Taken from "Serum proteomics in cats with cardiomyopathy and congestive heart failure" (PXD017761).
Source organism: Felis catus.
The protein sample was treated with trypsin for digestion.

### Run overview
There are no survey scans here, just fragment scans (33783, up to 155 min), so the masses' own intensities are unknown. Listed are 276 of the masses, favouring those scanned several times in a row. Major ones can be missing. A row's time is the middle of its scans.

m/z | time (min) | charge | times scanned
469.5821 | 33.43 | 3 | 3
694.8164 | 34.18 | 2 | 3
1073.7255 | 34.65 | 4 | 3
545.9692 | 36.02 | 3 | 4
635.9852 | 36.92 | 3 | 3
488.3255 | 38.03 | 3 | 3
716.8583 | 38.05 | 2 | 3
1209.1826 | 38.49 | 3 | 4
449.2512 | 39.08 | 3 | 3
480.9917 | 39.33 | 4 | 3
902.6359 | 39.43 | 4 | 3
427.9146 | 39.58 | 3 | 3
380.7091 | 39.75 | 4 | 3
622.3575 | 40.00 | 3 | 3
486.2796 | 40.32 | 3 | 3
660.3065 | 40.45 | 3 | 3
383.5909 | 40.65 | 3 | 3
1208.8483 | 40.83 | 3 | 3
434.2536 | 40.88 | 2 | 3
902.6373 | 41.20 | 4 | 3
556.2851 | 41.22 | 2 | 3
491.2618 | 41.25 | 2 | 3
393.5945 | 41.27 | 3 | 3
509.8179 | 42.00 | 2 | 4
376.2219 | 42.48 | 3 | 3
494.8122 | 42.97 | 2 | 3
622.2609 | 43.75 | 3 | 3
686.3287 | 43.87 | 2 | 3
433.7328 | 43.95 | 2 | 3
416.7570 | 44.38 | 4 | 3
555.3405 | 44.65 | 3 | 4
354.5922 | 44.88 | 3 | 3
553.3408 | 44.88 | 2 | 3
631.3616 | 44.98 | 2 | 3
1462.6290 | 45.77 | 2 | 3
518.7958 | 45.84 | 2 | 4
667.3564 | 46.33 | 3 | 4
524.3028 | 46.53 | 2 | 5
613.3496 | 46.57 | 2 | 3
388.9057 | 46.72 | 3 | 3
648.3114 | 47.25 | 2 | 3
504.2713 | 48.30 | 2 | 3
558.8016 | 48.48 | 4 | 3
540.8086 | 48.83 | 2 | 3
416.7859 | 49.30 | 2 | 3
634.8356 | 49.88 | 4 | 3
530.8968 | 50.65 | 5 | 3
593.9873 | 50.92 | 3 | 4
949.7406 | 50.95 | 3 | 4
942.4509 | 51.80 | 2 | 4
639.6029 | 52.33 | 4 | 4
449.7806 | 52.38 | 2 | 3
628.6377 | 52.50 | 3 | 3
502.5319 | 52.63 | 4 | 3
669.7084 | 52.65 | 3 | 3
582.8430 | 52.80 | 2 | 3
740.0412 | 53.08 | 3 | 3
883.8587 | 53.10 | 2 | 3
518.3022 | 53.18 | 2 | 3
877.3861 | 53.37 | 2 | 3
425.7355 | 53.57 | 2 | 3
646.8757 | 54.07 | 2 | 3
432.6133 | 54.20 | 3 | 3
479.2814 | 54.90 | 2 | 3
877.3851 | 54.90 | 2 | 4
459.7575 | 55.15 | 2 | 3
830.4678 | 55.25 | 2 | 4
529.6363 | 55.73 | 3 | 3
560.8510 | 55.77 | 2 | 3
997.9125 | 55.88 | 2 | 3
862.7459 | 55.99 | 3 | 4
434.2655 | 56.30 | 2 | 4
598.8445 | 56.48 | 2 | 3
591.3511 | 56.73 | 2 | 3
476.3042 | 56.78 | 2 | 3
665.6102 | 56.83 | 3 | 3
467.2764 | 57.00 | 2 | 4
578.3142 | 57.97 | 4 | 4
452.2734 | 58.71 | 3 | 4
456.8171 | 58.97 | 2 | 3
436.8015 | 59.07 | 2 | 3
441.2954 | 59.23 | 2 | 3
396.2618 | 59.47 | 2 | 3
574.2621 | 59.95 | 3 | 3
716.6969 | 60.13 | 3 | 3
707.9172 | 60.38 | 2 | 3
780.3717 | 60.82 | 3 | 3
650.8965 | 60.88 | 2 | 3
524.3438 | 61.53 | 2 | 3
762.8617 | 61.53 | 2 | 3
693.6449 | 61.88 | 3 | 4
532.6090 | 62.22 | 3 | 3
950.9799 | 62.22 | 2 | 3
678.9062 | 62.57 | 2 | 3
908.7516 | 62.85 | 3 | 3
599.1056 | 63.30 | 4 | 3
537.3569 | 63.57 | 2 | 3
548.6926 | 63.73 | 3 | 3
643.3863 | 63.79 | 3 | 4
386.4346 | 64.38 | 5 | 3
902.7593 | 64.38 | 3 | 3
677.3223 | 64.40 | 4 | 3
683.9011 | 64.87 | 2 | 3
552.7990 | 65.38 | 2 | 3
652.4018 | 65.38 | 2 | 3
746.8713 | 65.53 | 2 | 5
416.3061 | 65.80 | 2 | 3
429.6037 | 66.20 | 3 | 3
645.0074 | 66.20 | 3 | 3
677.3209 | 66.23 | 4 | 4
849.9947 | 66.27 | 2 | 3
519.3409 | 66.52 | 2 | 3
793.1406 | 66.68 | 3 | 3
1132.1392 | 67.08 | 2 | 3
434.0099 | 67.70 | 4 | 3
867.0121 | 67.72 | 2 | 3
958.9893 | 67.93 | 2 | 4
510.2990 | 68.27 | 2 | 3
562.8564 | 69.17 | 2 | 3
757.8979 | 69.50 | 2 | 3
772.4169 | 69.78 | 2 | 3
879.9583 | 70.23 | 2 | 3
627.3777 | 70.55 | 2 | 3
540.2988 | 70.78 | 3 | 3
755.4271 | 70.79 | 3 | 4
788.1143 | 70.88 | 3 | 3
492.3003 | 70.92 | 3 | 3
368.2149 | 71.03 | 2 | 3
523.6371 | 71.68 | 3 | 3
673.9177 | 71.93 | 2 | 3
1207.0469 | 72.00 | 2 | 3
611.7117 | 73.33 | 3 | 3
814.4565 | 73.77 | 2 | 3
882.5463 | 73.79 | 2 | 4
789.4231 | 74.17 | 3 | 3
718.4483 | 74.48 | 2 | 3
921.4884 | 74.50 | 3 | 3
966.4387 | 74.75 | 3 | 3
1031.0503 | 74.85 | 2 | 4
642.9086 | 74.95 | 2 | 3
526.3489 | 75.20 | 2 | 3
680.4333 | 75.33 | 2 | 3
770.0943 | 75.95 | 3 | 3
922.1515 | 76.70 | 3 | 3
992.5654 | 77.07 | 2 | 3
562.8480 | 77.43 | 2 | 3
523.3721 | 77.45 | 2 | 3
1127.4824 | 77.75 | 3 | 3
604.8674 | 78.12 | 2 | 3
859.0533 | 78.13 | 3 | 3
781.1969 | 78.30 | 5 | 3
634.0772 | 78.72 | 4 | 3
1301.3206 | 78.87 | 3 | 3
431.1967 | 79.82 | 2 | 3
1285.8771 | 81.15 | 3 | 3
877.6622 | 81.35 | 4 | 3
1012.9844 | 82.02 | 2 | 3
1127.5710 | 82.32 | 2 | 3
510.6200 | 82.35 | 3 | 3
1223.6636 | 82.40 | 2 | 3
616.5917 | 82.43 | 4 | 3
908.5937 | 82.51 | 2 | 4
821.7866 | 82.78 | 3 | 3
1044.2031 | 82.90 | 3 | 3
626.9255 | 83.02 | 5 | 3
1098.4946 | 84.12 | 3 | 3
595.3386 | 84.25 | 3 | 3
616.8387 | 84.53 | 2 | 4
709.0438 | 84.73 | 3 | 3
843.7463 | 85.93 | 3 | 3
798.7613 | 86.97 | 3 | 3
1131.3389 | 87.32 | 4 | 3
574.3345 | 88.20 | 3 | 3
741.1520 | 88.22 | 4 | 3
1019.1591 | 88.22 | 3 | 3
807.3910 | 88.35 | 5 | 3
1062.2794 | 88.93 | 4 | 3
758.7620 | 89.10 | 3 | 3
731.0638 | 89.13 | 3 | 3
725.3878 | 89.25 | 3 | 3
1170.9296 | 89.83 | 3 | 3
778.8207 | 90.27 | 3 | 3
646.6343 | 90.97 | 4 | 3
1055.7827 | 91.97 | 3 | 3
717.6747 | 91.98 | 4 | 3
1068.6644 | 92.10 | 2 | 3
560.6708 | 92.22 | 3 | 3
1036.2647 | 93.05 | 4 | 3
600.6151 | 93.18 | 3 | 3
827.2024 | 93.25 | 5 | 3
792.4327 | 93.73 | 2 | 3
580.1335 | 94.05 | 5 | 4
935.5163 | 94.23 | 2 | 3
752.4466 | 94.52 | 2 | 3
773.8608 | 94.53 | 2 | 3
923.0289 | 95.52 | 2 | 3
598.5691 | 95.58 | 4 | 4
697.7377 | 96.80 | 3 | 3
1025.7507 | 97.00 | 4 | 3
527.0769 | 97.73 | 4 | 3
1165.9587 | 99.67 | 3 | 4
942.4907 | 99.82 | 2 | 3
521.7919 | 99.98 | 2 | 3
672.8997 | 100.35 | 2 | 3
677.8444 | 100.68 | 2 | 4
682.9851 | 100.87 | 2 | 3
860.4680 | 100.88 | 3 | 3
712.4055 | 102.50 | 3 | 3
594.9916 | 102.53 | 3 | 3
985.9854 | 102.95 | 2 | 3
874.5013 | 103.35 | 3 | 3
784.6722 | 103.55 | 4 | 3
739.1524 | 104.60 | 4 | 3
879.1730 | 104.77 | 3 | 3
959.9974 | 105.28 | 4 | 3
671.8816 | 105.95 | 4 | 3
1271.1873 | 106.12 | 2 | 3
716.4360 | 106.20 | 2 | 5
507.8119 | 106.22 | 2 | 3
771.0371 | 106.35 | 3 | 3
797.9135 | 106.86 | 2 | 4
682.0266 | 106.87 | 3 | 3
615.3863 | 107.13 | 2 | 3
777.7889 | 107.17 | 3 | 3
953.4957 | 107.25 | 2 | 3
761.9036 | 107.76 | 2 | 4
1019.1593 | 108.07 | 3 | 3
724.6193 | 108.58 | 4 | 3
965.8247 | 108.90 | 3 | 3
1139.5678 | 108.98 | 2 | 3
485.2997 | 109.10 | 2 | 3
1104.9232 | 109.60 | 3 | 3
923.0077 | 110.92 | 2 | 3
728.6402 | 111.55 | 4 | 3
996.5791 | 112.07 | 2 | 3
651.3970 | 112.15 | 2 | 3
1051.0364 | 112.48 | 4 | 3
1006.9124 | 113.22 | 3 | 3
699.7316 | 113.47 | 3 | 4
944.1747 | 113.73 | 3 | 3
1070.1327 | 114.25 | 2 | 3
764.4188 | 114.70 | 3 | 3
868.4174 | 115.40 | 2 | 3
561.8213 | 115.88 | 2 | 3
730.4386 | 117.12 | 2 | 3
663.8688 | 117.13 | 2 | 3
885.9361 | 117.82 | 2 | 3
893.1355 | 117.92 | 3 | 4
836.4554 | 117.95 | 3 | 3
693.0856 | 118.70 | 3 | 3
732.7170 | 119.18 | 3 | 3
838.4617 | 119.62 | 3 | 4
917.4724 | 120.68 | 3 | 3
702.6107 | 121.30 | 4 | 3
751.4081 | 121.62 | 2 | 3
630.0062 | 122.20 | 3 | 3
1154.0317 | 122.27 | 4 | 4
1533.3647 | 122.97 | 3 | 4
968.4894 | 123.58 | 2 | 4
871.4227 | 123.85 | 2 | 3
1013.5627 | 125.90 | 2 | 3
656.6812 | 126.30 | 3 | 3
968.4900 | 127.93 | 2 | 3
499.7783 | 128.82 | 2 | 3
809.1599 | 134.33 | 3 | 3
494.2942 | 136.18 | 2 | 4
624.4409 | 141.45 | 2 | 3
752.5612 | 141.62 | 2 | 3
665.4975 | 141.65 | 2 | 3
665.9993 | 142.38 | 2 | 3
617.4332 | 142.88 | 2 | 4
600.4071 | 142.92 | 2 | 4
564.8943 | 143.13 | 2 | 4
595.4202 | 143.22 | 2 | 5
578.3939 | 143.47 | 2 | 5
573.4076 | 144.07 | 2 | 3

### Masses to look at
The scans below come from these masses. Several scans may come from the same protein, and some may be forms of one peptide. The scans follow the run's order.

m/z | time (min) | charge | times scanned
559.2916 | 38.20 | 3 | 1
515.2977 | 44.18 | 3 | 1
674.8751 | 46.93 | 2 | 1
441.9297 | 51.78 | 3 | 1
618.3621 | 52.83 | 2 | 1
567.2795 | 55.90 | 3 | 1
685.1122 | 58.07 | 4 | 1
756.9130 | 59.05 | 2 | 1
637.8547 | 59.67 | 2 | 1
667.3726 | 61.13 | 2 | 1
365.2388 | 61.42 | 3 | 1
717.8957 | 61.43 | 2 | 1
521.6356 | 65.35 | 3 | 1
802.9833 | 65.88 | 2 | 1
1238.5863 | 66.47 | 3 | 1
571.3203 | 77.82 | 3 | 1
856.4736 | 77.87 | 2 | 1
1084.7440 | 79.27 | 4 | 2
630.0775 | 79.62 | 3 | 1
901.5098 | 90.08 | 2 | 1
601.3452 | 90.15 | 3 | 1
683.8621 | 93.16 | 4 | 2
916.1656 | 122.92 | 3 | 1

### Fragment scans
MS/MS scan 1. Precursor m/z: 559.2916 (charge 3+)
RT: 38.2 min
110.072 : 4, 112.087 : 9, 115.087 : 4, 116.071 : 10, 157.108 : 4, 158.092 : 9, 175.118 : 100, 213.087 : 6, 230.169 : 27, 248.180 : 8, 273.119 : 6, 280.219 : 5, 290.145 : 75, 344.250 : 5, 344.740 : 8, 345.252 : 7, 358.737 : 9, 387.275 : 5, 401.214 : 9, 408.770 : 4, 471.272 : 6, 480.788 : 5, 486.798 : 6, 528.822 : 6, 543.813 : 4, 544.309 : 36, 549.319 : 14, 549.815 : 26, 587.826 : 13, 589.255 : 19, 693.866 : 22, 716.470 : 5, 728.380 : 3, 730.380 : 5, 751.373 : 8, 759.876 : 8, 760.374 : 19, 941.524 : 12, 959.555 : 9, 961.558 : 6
Fragment ions:
* 112.09 = R-NH3 immonium
* 157.11 = y1-H2O
* 158.09 = y1-NH3
* 175.12 = y1
* 213.09 = internal PD
* 230.17 = cleaved tag
* 273.12 = y2-NH3
* 290.15 = y2
* 358.74 = b2^2
* 486.80 = b4^2
* 544.31 = b5^2
* 587.83 = b6^2
* 589.26 = y5
* 693.87 = b8^2
* 716.47 = b2
* 751.37 = b9^2
Possible peptides:
1) [TMT6plex]-K[TMT6plex]EQQDSPDDR 99%
Protein: Serpin domain-containing protein (SERPINF2, A0ABI8AJH7)

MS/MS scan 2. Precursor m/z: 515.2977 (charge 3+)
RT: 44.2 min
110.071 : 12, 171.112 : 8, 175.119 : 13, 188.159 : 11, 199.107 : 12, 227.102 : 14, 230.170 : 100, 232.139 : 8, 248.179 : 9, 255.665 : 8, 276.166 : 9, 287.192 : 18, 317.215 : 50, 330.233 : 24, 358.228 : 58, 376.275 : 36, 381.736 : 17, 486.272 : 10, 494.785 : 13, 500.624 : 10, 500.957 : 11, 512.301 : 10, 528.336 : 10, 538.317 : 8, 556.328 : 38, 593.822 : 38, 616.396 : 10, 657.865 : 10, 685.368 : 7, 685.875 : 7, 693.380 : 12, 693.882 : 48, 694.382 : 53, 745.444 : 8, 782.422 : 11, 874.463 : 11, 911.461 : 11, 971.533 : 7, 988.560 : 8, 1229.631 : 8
Fragment ions:
* 171.11 = internal PT-CO
* 199.11 = internal PT
* 227.10 = internal PE
* 230.17 = cleaved tag
* 287.19 = b1
* 317.22 = y3^2
* 330.23 = a2
* 358.23 = b2
* 376.28 = y1
* 381.74 = y4^2
* 486.27 = y6-NH3^2
* 494.79 = y6^2
* 528.34 = a4
* 538.32 = b4-H2O
* 556.33 = b4
* 616.40 = y3-NH3
* 745.44 = y4-NH3
* 782.42 = b6
* 911.46 = b7
* 971.53 = y6-NH3
* 988.56 = y6
Possible peptides:
1) [TMT6plex]-GAPTPEETRK[TMT6plex] 99%
Protein: Serpin domain-containing protein (SERPINF2, A0ABI8AJH7)

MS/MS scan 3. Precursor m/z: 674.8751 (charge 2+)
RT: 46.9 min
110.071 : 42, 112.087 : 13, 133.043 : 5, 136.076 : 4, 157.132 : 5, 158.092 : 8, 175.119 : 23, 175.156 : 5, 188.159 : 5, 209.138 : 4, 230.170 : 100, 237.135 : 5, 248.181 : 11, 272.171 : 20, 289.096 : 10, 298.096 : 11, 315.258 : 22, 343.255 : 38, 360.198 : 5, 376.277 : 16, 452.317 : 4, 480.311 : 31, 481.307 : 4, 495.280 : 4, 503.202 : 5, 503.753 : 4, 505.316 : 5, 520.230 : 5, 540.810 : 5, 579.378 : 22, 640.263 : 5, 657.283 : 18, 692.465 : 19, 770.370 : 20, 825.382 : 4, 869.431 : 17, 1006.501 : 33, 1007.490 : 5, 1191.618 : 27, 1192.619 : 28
Fragment ions:
* 110.07 = H immonium
* 112.09 = R-NH3 immonium
* 133.04 = C(cam) immonium
* 158.09 = y1-NH3
* 175.12 = y1
* 209.14 = internal HV-CO
* 230.17 = cleaved tag
* 237.14 = internal HV
* 289.10 = internal C[Carbamidomethyl]Q
* 298.10 = internal HC[Carbamidomethyl]
* 315.26 = a1
* 343.26 = b1
* 360.20 = y3
* 452.32 = a2
* 480.31 = b2
* 495.28 = b6^2
* 503.20 = y4-NH3
* 503.75 = y8^2
* 520.23 = y4
* 579.38 = b3
* 640.26 = y5-NH3
* 657.28 = y5
* 692.47 = b4
* 770.37 = y6
* 869.43 = y7
* 1006.50 = y8
Possible peptides:
1) [TMT6plex]-LHVLHC[Carbamidomethyl]QGR 99%
Protein: Complement component C7 (C7, A0ABI7YWA4)

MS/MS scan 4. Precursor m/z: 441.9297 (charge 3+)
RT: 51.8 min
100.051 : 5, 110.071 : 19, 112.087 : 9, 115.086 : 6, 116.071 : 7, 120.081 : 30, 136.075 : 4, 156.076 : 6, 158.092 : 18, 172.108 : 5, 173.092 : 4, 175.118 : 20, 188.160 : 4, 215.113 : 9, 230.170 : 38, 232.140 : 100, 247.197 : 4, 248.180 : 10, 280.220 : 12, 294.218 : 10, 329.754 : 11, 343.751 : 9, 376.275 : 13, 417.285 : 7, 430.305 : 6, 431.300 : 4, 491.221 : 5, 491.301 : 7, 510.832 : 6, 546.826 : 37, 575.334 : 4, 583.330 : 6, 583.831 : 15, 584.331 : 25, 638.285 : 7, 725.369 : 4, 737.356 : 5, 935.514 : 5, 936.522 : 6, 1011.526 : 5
Fragment ions:
* 112.09 = R-NH3 immonium
* 120.08 = F immonium
* 158.09 = y1-NH3
* 175.12 = y1
* 215.11 = y2-NH3
* 230.17 = cleaved tag
* 232.14 = y2
* 294.22 = b1^2
* 343.75 = b2^2
* 417.29 = b3^2
* 491.22 = y5
* 546.83 = b6^2
* 575.33 = b7^2
* 638.29 = y6
* 737.36 = y7
Possible peptides:
1) [TMT6plex]-K[TMT6plex]VFSGDGR 99%
Protein: Complement component C7 (C7, A0ABI7YWA4)

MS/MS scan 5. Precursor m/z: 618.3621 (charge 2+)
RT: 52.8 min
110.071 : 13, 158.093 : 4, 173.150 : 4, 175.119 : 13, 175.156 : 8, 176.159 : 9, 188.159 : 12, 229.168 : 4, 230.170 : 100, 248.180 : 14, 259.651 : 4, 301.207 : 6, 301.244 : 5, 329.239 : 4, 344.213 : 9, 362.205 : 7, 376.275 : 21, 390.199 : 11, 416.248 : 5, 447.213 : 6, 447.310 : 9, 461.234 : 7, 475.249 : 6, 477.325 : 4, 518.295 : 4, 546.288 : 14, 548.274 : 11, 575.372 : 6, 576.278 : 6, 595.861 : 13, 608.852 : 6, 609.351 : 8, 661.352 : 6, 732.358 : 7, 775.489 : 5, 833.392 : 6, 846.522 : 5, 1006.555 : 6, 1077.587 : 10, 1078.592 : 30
Fragment ions:
* 230.17 = cleaved tag
* 344.21 = b1
* 376.28 = y1
* 475.25 = b2
* 477.33 = y2
* 518.30 = a3
* 546.29 = b3
* 609.35 = precursor-H2O^2
Possible peptides:
1) [TMT6plex]-NMAAAATK[TMT6plex] 98%
Protein: Albumin domain-containing protein (LOC101095098, A0ABI7XF01)

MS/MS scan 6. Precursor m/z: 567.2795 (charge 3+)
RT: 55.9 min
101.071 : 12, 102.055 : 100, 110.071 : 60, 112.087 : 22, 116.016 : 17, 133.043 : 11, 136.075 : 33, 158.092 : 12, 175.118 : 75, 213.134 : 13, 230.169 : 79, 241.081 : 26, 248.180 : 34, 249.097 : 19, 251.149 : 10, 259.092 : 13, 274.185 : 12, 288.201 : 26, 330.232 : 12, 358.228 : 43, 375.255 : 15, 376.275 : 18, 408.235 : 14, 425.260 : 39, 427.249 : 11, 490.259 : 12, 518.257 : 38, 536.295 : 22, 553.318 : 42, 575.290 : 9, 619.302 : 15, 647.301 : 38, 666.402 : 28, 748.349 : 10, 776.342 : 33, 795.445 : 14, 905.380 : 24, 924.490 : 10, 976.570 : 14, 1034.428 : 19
Fragment ions:
* 101.07 = Q immonium
* 102.06 = E immonium
* 110.07 = H immonium
* 112.09 = R-NH3 immonium
* 133.04 = C(cam) immonium
* 158.09 = y1-NH3
* 175.12 = y1
* 213.13 = y3^2
* 230.17 = cleaved tag
* 241.08 = internal EE-H2O
* 251.15 = internal HL
* 259.09 = internal EE
* 288.20 = y2
* 330.23 = a1
* 358.23 = b1
* 408.24 = y3-NH3
* 425.26 = y3
* 490.26 = a2
* 518.26 = b2
* 536.30 = y4-NH3
* 553.32 = y4
* 619.30 = a3
* 647.30 = b3
* 666.40 = y5
* 748.35 = a4
* 776.34 = b4
* 795.45 = y6
* 905.38 = b5
* 924.49 = y7
* 1034.43 = b6
Possible peptides:
1) [TMT6plex]-QC[Carbamidomethyl]EEEELQHLR 99%
Protein: Complement component C7 (C7, A0ABI7YWA4)

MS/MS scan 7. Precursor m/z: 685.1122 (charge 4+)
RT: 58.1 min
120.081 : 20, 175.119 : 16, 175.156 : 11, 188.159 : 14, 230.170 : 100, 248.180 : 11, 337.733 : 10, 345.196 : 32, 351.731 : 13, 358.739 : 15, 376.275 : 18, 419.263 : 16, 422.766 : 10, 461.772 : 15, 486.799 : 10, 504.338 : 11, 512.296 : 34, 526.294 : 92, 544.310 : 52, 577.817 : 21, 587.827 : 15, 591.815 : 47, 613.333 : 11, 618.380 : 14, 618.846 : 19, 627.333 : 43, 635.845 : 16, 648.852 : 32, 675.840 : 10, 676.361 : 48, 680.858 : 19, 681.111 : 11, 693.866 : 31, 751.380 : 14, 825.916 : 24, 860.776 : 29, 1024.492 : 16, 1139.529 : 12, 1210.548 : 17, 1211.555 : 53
Against scan 1, the neutral mass is about 1061.57 Da heavier. The peaks in common include scan 1's b2^2, b4^2, b5^2, b6^2, b8^2 and b9^2.
Fragment ions:
* 120.08 = F immonium
* 230.17 = cleaved tag
* 358.74 = b2^2
* 376.28 = y1
* 422.77 = b3^2
* 486.80 = b4^2
* 504.34 = y2
* 544.31 = b5^2
* 587.83 = b6^2
* 618.38 = y3
* 618.85 = y8^2
* 676.36 = y9^2
* 680.86 = precursor-NH3^4
* 681.11 = precursor-NH3^4 iso1
* 693.87 = b8^2
* 751.38 = b9^2
* 825.92 = y12^2
Possible peptides:
1) [TMT6plex]-K[TMT6plex]EQQDSPDDRDSFLNQK[TMT6plex] 99%
Protein: Serpin domain-containing protein (SERPINF2, A0ABI8AJH7)

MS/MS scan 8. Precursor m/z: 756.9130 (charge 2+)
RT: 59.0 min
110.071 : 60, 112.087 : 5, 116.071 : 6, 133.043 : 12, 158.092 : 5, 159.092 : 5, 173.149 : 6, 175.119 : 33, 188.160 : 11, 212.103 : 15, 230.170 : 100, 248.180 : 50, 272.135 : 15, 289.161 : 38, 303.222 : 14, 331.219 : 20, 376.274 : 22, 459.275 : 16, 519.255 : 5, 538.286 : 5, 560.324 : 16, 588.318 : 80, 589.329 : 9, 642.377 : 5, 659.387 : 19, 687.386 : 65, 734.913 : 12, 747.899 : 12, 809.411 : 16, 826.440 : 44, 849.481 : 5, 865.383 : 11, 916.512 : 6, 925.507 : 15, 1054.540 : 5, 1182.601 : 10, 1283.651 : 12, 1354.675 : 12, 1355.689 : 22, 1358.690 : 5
Fragment ions:
* 112.09 = R-NH3 immonium
* 158.09 = y1-NH3
* 175.12 = y1
* 230.17 = cleaved tag
* 272.14 = y2-NH3
* 289.16 = y2
* 303.22 = a1
* 331.22 = b1
* 459.28 = b2
* 519.26 = y4
* 538.29 = internal PPLTE
* 560.32 = a3
* 588.32 = b3
* 659.39 = a4
* 687.39 = b4
* 809.41 = y7-NH3
* 826.44 = y7
* 925.51 = y8
* 1182.60 = y10
Possible peptides:
1) [TMT6plex]-TQEVPPLTENR 99%
Protein: Vitellogenin domain-containing protein (APOB, A0ABI7X5H2)

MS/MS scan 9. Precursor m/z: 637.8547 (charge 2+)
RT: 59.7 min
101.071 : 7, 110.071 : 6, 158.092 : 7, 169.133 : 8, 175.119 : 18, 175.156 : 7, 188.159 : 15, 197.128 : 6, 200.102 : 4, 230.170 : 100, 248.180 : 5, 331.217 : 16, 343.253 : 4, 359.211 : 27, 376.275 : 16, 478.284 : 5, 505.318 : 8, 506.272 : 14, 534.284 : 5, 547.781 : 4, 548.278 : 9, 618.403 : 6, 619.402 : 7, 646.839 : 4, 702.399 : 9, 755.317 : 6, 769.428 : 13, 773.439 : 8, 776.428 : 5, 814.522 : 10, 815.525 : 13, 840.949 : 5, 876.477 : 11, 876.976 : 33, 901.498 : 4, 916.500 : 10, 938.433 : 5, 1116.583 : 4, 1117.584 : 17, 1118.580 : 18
Fragment ions:
* 101.07 = Q immonium
* 158.09 = y1-NH3
* 175.12 = y1
* 230.17 = cleaved tag
* 331.22 = a1
* 359.21 = b1
* 478.28 = a2
* 702.40 = b4
* 769.43 = y7
* 773.44 = b5
* 901.50 = b6
* 916.50 = y8
Possible peptides:
1) [TMT6plex]-EFPVAQQAR 99%
Protein: Apolipoprotein C-III (APOC3, A0ABI7YC48)

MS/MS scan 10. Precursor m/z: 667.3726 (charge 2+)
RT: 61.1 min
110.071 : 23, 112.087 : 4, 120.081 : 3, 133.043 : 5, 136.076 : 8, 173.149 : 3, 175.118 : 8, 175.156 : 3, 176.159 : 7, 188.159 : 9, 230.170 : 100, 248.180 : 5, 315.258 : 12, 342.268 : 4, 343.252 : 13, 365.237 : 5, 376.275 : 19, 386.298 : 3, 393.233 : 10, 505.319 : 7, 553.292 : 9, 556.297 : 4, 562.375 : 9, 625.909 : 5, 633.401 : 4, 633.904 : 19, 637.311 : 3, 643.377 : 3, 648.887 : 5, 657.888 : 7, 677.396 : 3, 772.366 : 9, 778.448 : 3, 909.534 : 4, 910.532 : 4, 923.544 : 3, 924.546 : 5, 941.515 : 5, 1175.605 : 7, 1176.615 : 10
Fragment ions:
* 136.08 = Y immonium
* 230.17 = cleaved tag
* 365.24 = a1
* 376.28 = y1
* 393.23 = b1
* 556.30 = b2
* 562.38 = y3
* 677.40 = y4
* 772.37 = b4
* 778.45 = y5
* 941.52 = y6
Possible peptides:
1) [TMT6plex]-YYTDSVK[TMT6plex] 98%
Protein: IgH variable region (A0A291NGV8)

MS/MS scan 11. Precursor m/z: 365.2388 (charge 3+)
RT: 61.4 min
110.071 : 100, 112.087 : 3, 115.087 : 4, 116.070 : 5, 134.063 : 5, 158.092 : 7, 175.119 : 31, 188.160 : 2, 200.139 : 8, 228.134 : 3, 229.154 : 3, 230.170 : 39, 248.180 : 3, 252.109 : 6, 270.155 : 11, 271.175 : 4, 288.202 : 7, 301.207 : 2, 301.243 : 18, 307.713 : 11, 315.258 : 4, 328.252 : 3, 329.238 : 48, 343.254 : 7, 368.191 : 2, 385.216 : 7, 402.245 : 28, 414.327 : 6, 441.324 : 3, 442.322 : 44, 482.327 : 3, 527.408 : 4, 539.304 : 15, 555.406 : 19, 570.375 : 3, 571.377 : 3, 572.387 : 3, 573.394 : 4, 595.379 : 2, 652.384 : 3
Fragment ions:
* 110.07 = H immonium
* 112.09 = R-NH3 immonium
* 158.09 = y1-NH3
* 175.12 = y1
* 200.14 = internal NL-CO
* 228.13 = internal NL
* 230.17 = cleaved tag
* 252.11 = internal HN
* 270.16 = y4^2
* 271.18 = y2-NH3
* 288.20 = y2
* 301.24 = a1
* 329.24 = b1
* 385.22 = y3-NH3
* 402.25 = y3
* 414.33 = a2
* 442.32 = b2
* 527.41 = a3
* 539.30 = y4
* 555.41 = b3
* 652.38 = y5
Possible peptides:
1) [TMT6plex]-VLLHNLR 99%
Protein: Vitellogenin domain-containing protein (APOB, A0ABI7X5H2)

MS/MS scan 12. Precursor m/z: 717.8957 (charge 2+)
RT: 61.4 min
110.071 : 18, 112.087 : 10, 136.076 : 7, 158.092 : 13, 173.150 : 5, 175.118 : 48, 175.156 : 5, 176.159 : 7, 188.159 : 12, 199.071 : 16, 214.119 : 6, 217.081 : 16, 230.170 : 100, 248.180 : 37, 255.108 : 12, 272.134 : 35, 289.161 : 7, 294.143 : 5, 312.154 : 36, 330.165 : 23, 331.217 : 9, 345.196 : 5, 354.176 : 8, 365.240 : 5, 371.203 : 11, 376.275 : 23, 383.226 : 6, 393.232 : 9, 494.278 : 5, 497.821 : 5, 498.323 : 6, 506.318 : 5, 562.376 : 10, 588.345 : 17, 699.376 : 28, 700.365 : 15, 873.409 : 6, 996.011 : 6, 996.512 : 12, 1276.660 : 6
Fragment ions:
* 136.08 = Y immonium
* 230.17 = cleaved tag
* 331.22 = b1
* 376.28 = y1
* 494.28 = b2
* 562.38 = y3
* 873.41 = b5
Possible peptides:
1) [TMT6plex]-TYYTDSVK[TMT6plex] 40%
Protein: IgH variable region (A0A291NGV8), if the peptide is right

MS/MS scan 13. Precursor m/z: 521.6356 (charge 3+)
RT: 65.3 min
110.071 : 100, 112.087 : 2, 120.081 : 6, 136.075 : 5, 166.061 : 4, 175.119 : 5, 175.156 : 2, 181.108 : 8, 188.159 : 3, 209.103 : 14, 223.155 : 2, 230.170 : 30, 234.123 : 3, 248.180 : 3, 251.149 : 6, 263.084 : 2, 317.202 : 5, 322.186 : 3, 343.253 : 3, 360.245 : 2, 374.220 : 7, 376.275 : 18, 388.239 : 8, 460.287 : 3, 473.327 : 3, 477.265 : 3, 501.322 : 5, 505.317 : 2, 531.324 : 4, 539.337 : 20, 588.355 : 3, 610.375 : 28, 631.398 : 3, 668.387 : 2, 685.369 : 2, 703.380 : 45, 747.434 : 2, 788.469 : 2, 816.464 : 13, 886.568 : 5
Fragment ions:
* 112.09 = R-NH3 immonium
* 230.17 = cleaved tag
* 374.22 = y4^2
* 376.28 = y1
* 505.32 = y2
* 531.32 = b3
* 747.43 = y4
* 816.46 = b5
Possible peptides:
1) [TMT6plex]-MAVERELEK[TMT6plex] 90%
Protein: peptidylprolyl isomerase (PPWD1, A0ABI7ZIS0)

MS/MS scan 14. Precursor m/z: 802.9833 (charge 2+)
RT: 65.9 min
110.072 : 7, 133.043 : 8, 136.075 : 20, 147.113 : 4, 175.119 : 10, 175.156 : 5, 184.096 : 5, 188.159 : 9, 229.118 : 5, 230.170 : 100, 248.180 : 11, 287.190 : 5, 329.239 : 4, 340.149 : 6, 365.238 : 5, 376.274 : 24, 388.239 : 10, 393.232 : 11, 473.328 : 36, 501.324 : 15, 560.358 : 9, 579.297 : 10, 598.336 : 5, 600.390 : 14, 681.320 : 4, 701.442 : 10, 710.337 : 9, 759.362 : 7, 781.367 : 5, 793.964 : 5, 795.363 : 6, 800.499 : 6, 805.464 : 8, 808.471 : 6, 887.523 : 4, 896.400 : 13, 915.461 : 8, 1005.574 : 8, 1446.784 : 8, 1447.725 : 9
Fragment ions:
* 230.17 = cleaved tag
* 287.19 = b1
* 376.27 = y1
* 388.24 = b2
* 473.33 = y2
* 501.32 = b3
* 560.36 = y3
* 600.39 = b4
* 701.44 = b5
* 800.50 = b6
* 805.46 = y6
* 1005.57 = y8
Possible peptides:
1) [TMT6plex]-GTLVTVSSASPK[TMT6plex] 99%
Protein: IgH variable region (A0A291NGV8)

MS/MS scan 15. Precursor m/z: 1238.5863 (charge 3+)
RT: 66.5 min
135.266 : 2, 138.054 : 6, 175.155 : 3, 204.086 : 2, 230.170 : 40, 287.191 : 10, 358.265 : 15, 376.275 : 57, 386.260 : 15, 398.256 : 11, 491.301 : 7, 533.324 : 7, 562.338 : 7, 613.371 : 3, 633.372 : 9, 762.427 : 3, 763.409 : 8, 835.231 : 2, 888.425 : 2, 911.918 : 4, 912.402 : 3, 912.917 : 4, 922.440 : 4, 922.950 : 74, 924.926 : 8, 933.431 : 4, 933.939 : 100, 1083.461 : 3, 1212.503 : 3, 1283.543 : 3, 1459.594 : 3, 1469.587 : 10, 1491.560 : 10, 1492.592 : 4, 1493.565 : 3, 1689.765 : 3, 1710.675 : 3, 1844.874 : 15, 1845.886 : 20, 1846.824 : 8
Fragment ions: no assignments
Possible peptides: not identified

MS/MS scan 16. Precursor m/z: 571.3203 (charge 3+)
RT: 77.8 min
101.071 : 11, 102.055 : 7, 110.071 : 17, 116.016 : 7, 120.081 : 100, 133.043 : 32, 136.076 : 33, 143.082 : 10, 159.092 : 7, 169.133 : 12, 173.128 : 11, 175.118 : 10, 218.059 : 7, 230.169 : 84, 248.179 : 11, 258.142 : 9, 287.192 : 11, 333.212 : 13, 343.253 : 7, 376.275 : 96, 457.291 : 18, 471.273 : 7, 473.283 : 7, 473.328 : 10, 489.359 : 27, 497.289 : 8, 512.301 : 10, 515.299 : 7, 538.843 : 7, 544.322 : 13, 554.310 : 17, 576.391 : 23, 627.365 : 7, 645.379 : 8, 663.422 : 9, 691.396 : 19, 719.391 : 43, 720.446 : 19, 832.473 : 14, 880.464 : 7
Fragment ions:
* 120.08 = F immonium
* 133.04 = C(cam) immonium
* 218.06 = internal C[Carbamidomethyl]G
* 230.17 = cleaved tag
* 287.19 = b1
* 376.28 = y1
* 471.27 = b3
* 489.36 = y2
* 497.29 = y7^2
* 554.31 = b4-H2O
* 576.39 = y3
* 663.42 = y4
* 691.40 = a5
* 719.39 = b5
* 720.45 = y5
* 832.47 = b6
* 880.46 = y6
Possible peptides:
1) [TMT6plex]-GPSTFLC[Carbamidomethyl]GSSLK[TMT6plex] 99%
Protein: Complement component C7 (C7, A0ABI7YWA4)

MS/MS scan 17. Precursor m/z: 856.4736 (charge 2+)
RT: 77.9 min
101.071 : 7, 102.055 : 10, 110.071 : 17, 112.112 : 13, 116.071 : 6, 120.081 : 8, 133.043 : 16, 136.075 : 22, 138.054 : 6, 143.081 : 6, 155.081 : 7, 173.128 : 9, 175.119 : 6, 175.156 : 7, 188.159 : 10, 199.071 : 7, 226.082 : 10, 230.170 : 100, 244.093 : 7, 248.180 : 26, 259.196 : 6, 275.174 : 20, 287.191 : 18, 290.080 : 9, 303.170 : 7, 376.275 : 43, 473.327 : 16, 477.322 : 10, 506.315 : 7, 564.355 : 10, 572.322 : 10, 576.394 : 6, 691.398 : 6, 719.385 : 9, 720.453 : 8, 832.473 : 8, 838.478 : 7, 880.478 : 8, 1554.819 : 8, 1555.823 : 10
The same neutral mass as scan 16, in a different charge state and at about the same time. Recurring here: scan 16's b1, b5, b6, y1, y3, y5 and y6.
Fragment ions:
* 120.08 = F immonium
* 133.04 = C(cam) immonium
* 230.17 = cleaved tag
* 259.20 = a1
* 287.19 = b1
* 376.28 = y1
* 572.32 = b4
* 576.39 = y3
* 691.40 = a5
* 719.39 = b5
* 720.45 = y5
* 832.47 = b6
* 880.48 = y6
Possible peptides:
1) [TMT6plex]-GPSTFLC[Carbamidomethyl]GSSLK[TMT6plex] 99%
Protein: Complement component C7 (C7, A0ABI7YWA4)

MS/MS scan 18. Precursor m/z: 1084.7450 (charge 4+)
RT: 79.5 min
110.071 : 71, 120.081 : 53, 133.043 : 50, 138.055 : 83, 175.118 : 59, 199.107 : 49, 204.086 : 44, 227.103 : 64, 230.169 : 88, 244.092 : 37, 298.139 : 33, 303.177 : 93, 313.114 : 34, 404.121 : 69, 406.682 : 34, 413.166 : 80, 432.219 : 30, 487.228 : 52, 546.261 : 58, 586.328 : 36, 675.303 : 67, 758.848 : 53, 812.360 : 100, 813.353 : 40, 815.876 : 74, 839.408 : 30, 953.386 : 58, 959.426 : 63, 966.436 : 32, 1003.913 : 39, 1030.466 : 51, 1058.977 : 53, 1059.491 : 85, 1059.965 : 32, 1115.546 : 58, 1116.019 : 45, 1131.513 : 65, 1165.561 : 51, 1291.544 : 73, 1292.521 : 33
Fragment ions: no assignments
Possible peptides: not identified

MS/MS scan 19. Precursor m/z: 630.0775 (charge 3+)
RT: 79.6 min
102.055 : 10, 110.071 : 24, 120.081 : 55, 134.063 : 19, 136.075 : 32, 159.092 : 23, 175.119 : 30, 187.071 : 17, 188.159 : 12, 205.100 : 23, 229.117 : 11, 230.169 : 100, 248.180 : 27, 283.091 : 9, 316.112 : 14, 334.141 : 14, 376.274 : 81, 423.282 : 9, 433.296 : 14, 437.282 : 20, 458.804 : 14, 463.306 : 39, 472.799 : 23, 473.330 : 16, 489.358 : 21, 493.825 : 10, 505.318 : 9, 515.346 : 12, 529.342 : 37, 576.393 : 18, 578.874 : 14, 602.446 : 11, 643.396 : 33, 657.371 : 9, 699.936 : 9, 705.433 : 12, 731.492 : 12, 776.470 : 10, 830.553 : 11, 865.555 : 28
Fragment ions: no assignments
Possible peptides: no confident match

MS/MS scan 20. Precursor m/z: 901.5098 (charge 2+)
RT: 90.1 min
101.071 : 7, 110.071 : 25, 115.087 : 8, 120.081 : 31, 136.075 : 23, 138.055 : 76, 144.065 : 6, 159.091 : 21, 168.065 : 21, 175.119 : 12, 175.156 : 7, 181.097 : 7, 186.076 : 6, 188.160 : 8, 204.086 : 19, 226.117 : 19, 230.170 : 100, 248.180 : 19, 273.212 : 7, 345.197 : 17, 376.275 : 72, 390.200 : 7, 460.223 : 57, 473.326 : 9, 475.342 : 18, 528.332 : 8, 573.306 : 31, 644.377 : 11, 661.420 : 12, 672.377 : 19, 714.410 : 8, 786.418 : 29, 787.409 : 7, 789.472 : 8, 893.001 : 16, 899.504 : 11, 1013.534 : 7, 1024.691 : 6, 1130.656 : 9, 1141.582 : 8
Fragment ions:
* 101.07 = Q immonium
* 159.09 = W immonium
* 230.17 = cleaved tag
* 345.20 = b1
* 376.28 = y1
* 460.22 = b2
* 475.34 = y2
* 573.31 = b3
* 644.38 = a4
* 661.42 = y3
* 672.38 = b4
* 786.42 = b5
* 789.47 = y4
* 893.00 = precursor-NH3^2
* 899.50 = b6
* 1013.53 = b7
* 1130.66 = y7
Possible peptides:
1) [TMT6plex]-DDLVNINQWVK[TMT6plex] 99%
Protein: Serpin domain-containing protein (SERPINF2, A0ABI8AJH7)

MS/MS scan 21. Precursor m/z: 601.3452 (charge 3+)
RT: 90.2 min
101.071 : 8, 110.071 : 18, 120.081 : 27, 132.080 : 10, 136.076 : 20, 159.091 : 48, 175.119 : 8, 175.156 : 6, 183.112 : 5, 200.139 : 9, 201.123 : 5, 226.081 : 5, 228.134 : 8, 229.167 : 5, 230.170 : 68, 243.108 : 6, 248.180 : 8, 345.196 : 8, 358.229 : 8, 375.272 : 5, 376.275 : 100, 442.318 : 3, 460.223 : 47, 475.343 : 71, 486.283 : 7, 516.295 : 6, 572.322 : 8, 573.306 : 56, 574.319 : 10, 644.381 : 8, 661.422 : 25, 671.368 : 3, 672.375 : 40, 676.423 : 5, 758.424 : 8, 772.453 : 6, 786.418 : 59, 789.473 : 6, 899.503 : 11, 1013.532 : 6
The same neutral mass as scan 20, in a different charge state and at about the same time. Shared peaks include scan 20's b3, b4, b5, b6, y1, y2, y3 and y4.
Fragment ions:
* 101.07 = Q immonium
* 159.09 = W immonium
* 200.14 = internal NI-CO
* 228.13 = internal NI
* 230.17 = cleaved tag
* 243.11 = internal NQ
* 345.20 = b1
* 376.28 = y1
* 460.22 = b2
* 475.34 = y2
* 573.31 = b3
* 644.38 = a4
* 661.42 = y3
* 672.38 = b4
* 758.42 = a5
* 772.45 = y4-NH3
* 786.42 = b5
* 789.47 = y4
* 899.50 = b6
Possible peptides:
1) [TMT6plex]-DDLVNINQWVK[TMT6plex] 99%
Protein: Serpin domain-containing protein (SERPINF2, A0ABI8AJH7)

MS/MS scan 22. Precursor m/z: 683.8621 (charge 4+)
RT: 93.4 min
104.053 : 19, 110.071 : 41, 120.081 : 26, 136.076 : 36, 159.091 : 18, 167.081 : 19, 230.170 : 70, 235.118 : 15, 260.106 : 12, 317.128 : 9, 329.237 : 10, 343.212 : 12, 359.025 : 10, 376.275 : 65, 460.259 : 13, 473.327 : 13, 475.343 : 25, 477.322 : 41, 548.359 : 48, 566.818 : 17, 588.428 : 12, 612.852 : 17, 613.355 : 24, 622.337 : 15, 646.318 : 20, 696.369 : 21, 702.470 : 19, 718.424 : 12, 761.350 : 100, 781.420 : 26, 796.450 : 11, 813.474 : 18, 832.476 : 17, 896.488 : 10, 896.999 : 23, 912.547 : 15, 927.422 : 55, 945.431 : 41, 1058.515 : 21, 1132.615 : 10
Fragment ions:
* 104.05 = M immonium
* 110.07 = H immonium
* 136.08 = Y immonium
* 230.17 = cleaved tag
* 260.11 = internal MQ
* 317.13 = internal MQG
* 343.21 = y4^2
* 376.28 = y1
* 460.26 = b2
* 477.32 = y2
* 548.36 = y3
* 566.82 = y8^2
* 622.34 = y9-NH3^2
* 646.32 = b4
* 696.37 = y10^2
* 761.35 = b5
* 781.42 = y12^2
* 796.45 = y5-NH3
* 813.47 = y5
* 912.55 = y6
* 927.42 = b7-H2O
* 945.43 = b7
* 1058.52 = b8
Possible peptides:
1) [TMT6plex]-TEGEDPSLLGLMQGYVQHATK[TMT6plex] 99%
Protein: Apolipoprotein C-III (APOC3, A0ABI7YC48)

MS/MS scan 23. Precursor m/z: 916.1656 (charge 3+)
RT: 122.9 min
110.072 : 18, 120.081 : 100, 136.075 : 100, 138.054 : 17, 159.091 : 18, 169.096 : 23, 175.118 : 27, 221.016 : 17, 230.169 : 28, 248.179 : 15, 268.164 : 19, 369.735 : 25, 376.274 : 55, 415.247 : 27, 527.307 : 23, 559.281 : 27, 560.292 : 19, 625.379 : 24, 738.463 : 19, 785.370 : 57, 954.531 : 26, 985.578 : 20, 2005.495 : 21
Fragment ions:
* 136.08 = Y immonium
* 175.12 = y1
* 230.17 = cleaved tag
* 415.25 = b2
* 559.28 = y5
* 625.38 = b4
* 738.46 = b5
* 785.37 = y7
* 954.53 = b7
Possible peptides:
1) [TMT6plex]-ANPLLTDVVTYLVALM[Oxidation]PEPSAER as its M+2 isotope 90%
Protein: Vitellogenin domain-containing protein (APOB, A0ABI7X5H2)

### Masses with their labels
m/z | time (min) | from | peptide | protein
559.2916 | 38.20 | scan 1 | [TMT6plex]-K[TMT6plex]EQQDSPDDR | SERPINF2
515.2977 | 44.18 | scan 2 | [TMT6plex]-GAPTPEETRK[TMT6plex] | SERPINF2
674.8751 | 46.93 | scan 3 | [TMT6plex]-LHVLHC[Carbamidomethyl]QGR | Complement component C7 (A0ABI7YWA4)
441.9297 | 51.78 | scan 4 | [TMT6plex]-K[TMT6plex]VFSGDGR | Complement component C7 (A0ABI7YWA4)
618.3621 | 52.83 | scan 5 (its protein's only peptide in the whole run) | [TMT6plex]-NMAAAATK[TMT6plex] | Albumin domain-containing protein (A0ABI7XF01) (rests on one peptide)
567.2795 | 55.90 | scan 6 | [TMT6plex]-QC[Carbamidomethyl]EEEELQHLR | Complement component C7 (A0ABI7YWA4)
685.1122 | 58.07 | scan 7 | [TMT6plex]-K[TMT6plex]EQQDSPDDRDSFLNQK[TMT6plex] | SERPINF2
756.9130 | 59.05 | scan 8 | [TMT6plex]-TQEVPPLTENR | APOB
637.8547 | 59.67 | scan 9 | [TMT6plex]-EFPVAQQAR | APOC3
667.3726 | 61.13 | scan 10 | [TMT6plex]-YYTDSVK[TMT6plex] | IgH variable region (A0A291NGV8)
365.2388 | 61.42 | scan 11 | [TMT6plex]-VLLHNLR | APOB
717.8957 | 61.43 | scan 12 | [TMT6plex]-TYYTDSVK[TMT6plex] (only a guess) | IgH variable region (A0A291NGV8), if the peptide is right
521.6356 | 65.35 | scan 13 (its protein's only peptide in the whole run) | [TMT6plex]-MAVERELEK[TMT6plex] | PPWD1 (rests on one peptide)
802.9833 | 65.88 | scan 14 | [TMT6plex]-GTLVTVSSASPK[TMT6plex] | IgH variable region (A0A291NGV8)
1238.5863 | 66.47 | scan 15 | not assigned | -
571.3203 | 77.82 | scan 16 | [TMT6plex]-GPSTFLC[Carbamidomethyl]GSSLK[TMT6plex] | Complement component C7 (A0ABI7YWA4)
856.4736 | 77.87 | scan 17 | [TMT6plex]-GPSTFLC[Carbamidomethyl]GSSLK[TMT6plex] | Complement component C7 (A0ABI7YWA4)
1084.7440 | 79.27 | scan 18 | not assigned | -
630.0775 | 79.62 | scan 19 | not assigned | -
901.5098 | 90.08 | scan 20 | [TMT6plex]-DDLVNINQWVK[TMT6plex] | SERPINF2
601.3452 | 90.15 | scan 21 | [TMT6plex]-DDLVNINQWVK[TMT6plex] | SERPINF2
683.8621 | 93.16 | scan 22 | [TMT6plex]-TEGEDPSLLGLMQGYVQHATK[TMT6plex] | APOC3
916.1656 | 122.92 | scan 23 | [TMT6plex]-ANPLLTDVVTYLVALM[Oxidation]PEPSAER as its M+2 isotope | APOB

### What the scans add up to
- Scans 1, 2, 7, 20 and 21: 4 peptides of Serpin domain-containing protein (SERPINF2, A0ABI8AJH7). These scans cover residues 80-89, 207-217 and 453-469 of its 499 residues.
- Scans 3, 4, 6, 16 and 17: 4 peptides of Complement component C7 (C7, A0ABI7YWA4). These scans cover residues 188-195, 565-575, 717-728 and 795-803 of its 893 residues.
- Scans 8, 11 and 23: 3 peptides of Vitellogenin domain-containing protein (APOB, A0ABI7X5H2). These scans cover residues 398-420, 945-955 and 2291-2297 of its 4441 residues.
- Scans 9 and 22: 2 peptides of Apolipoprotein C-III (APOC3, A0ABI7YC48). These scans cover residues 69-89 and 100-108 of its 148 residues.
- Scans 10 and 14: 2 peptides of IgH variable region (A0A291NGV8). These scans cover residues 77-83 and 132-143 of its 168 residues. Scan 12 may belong here too.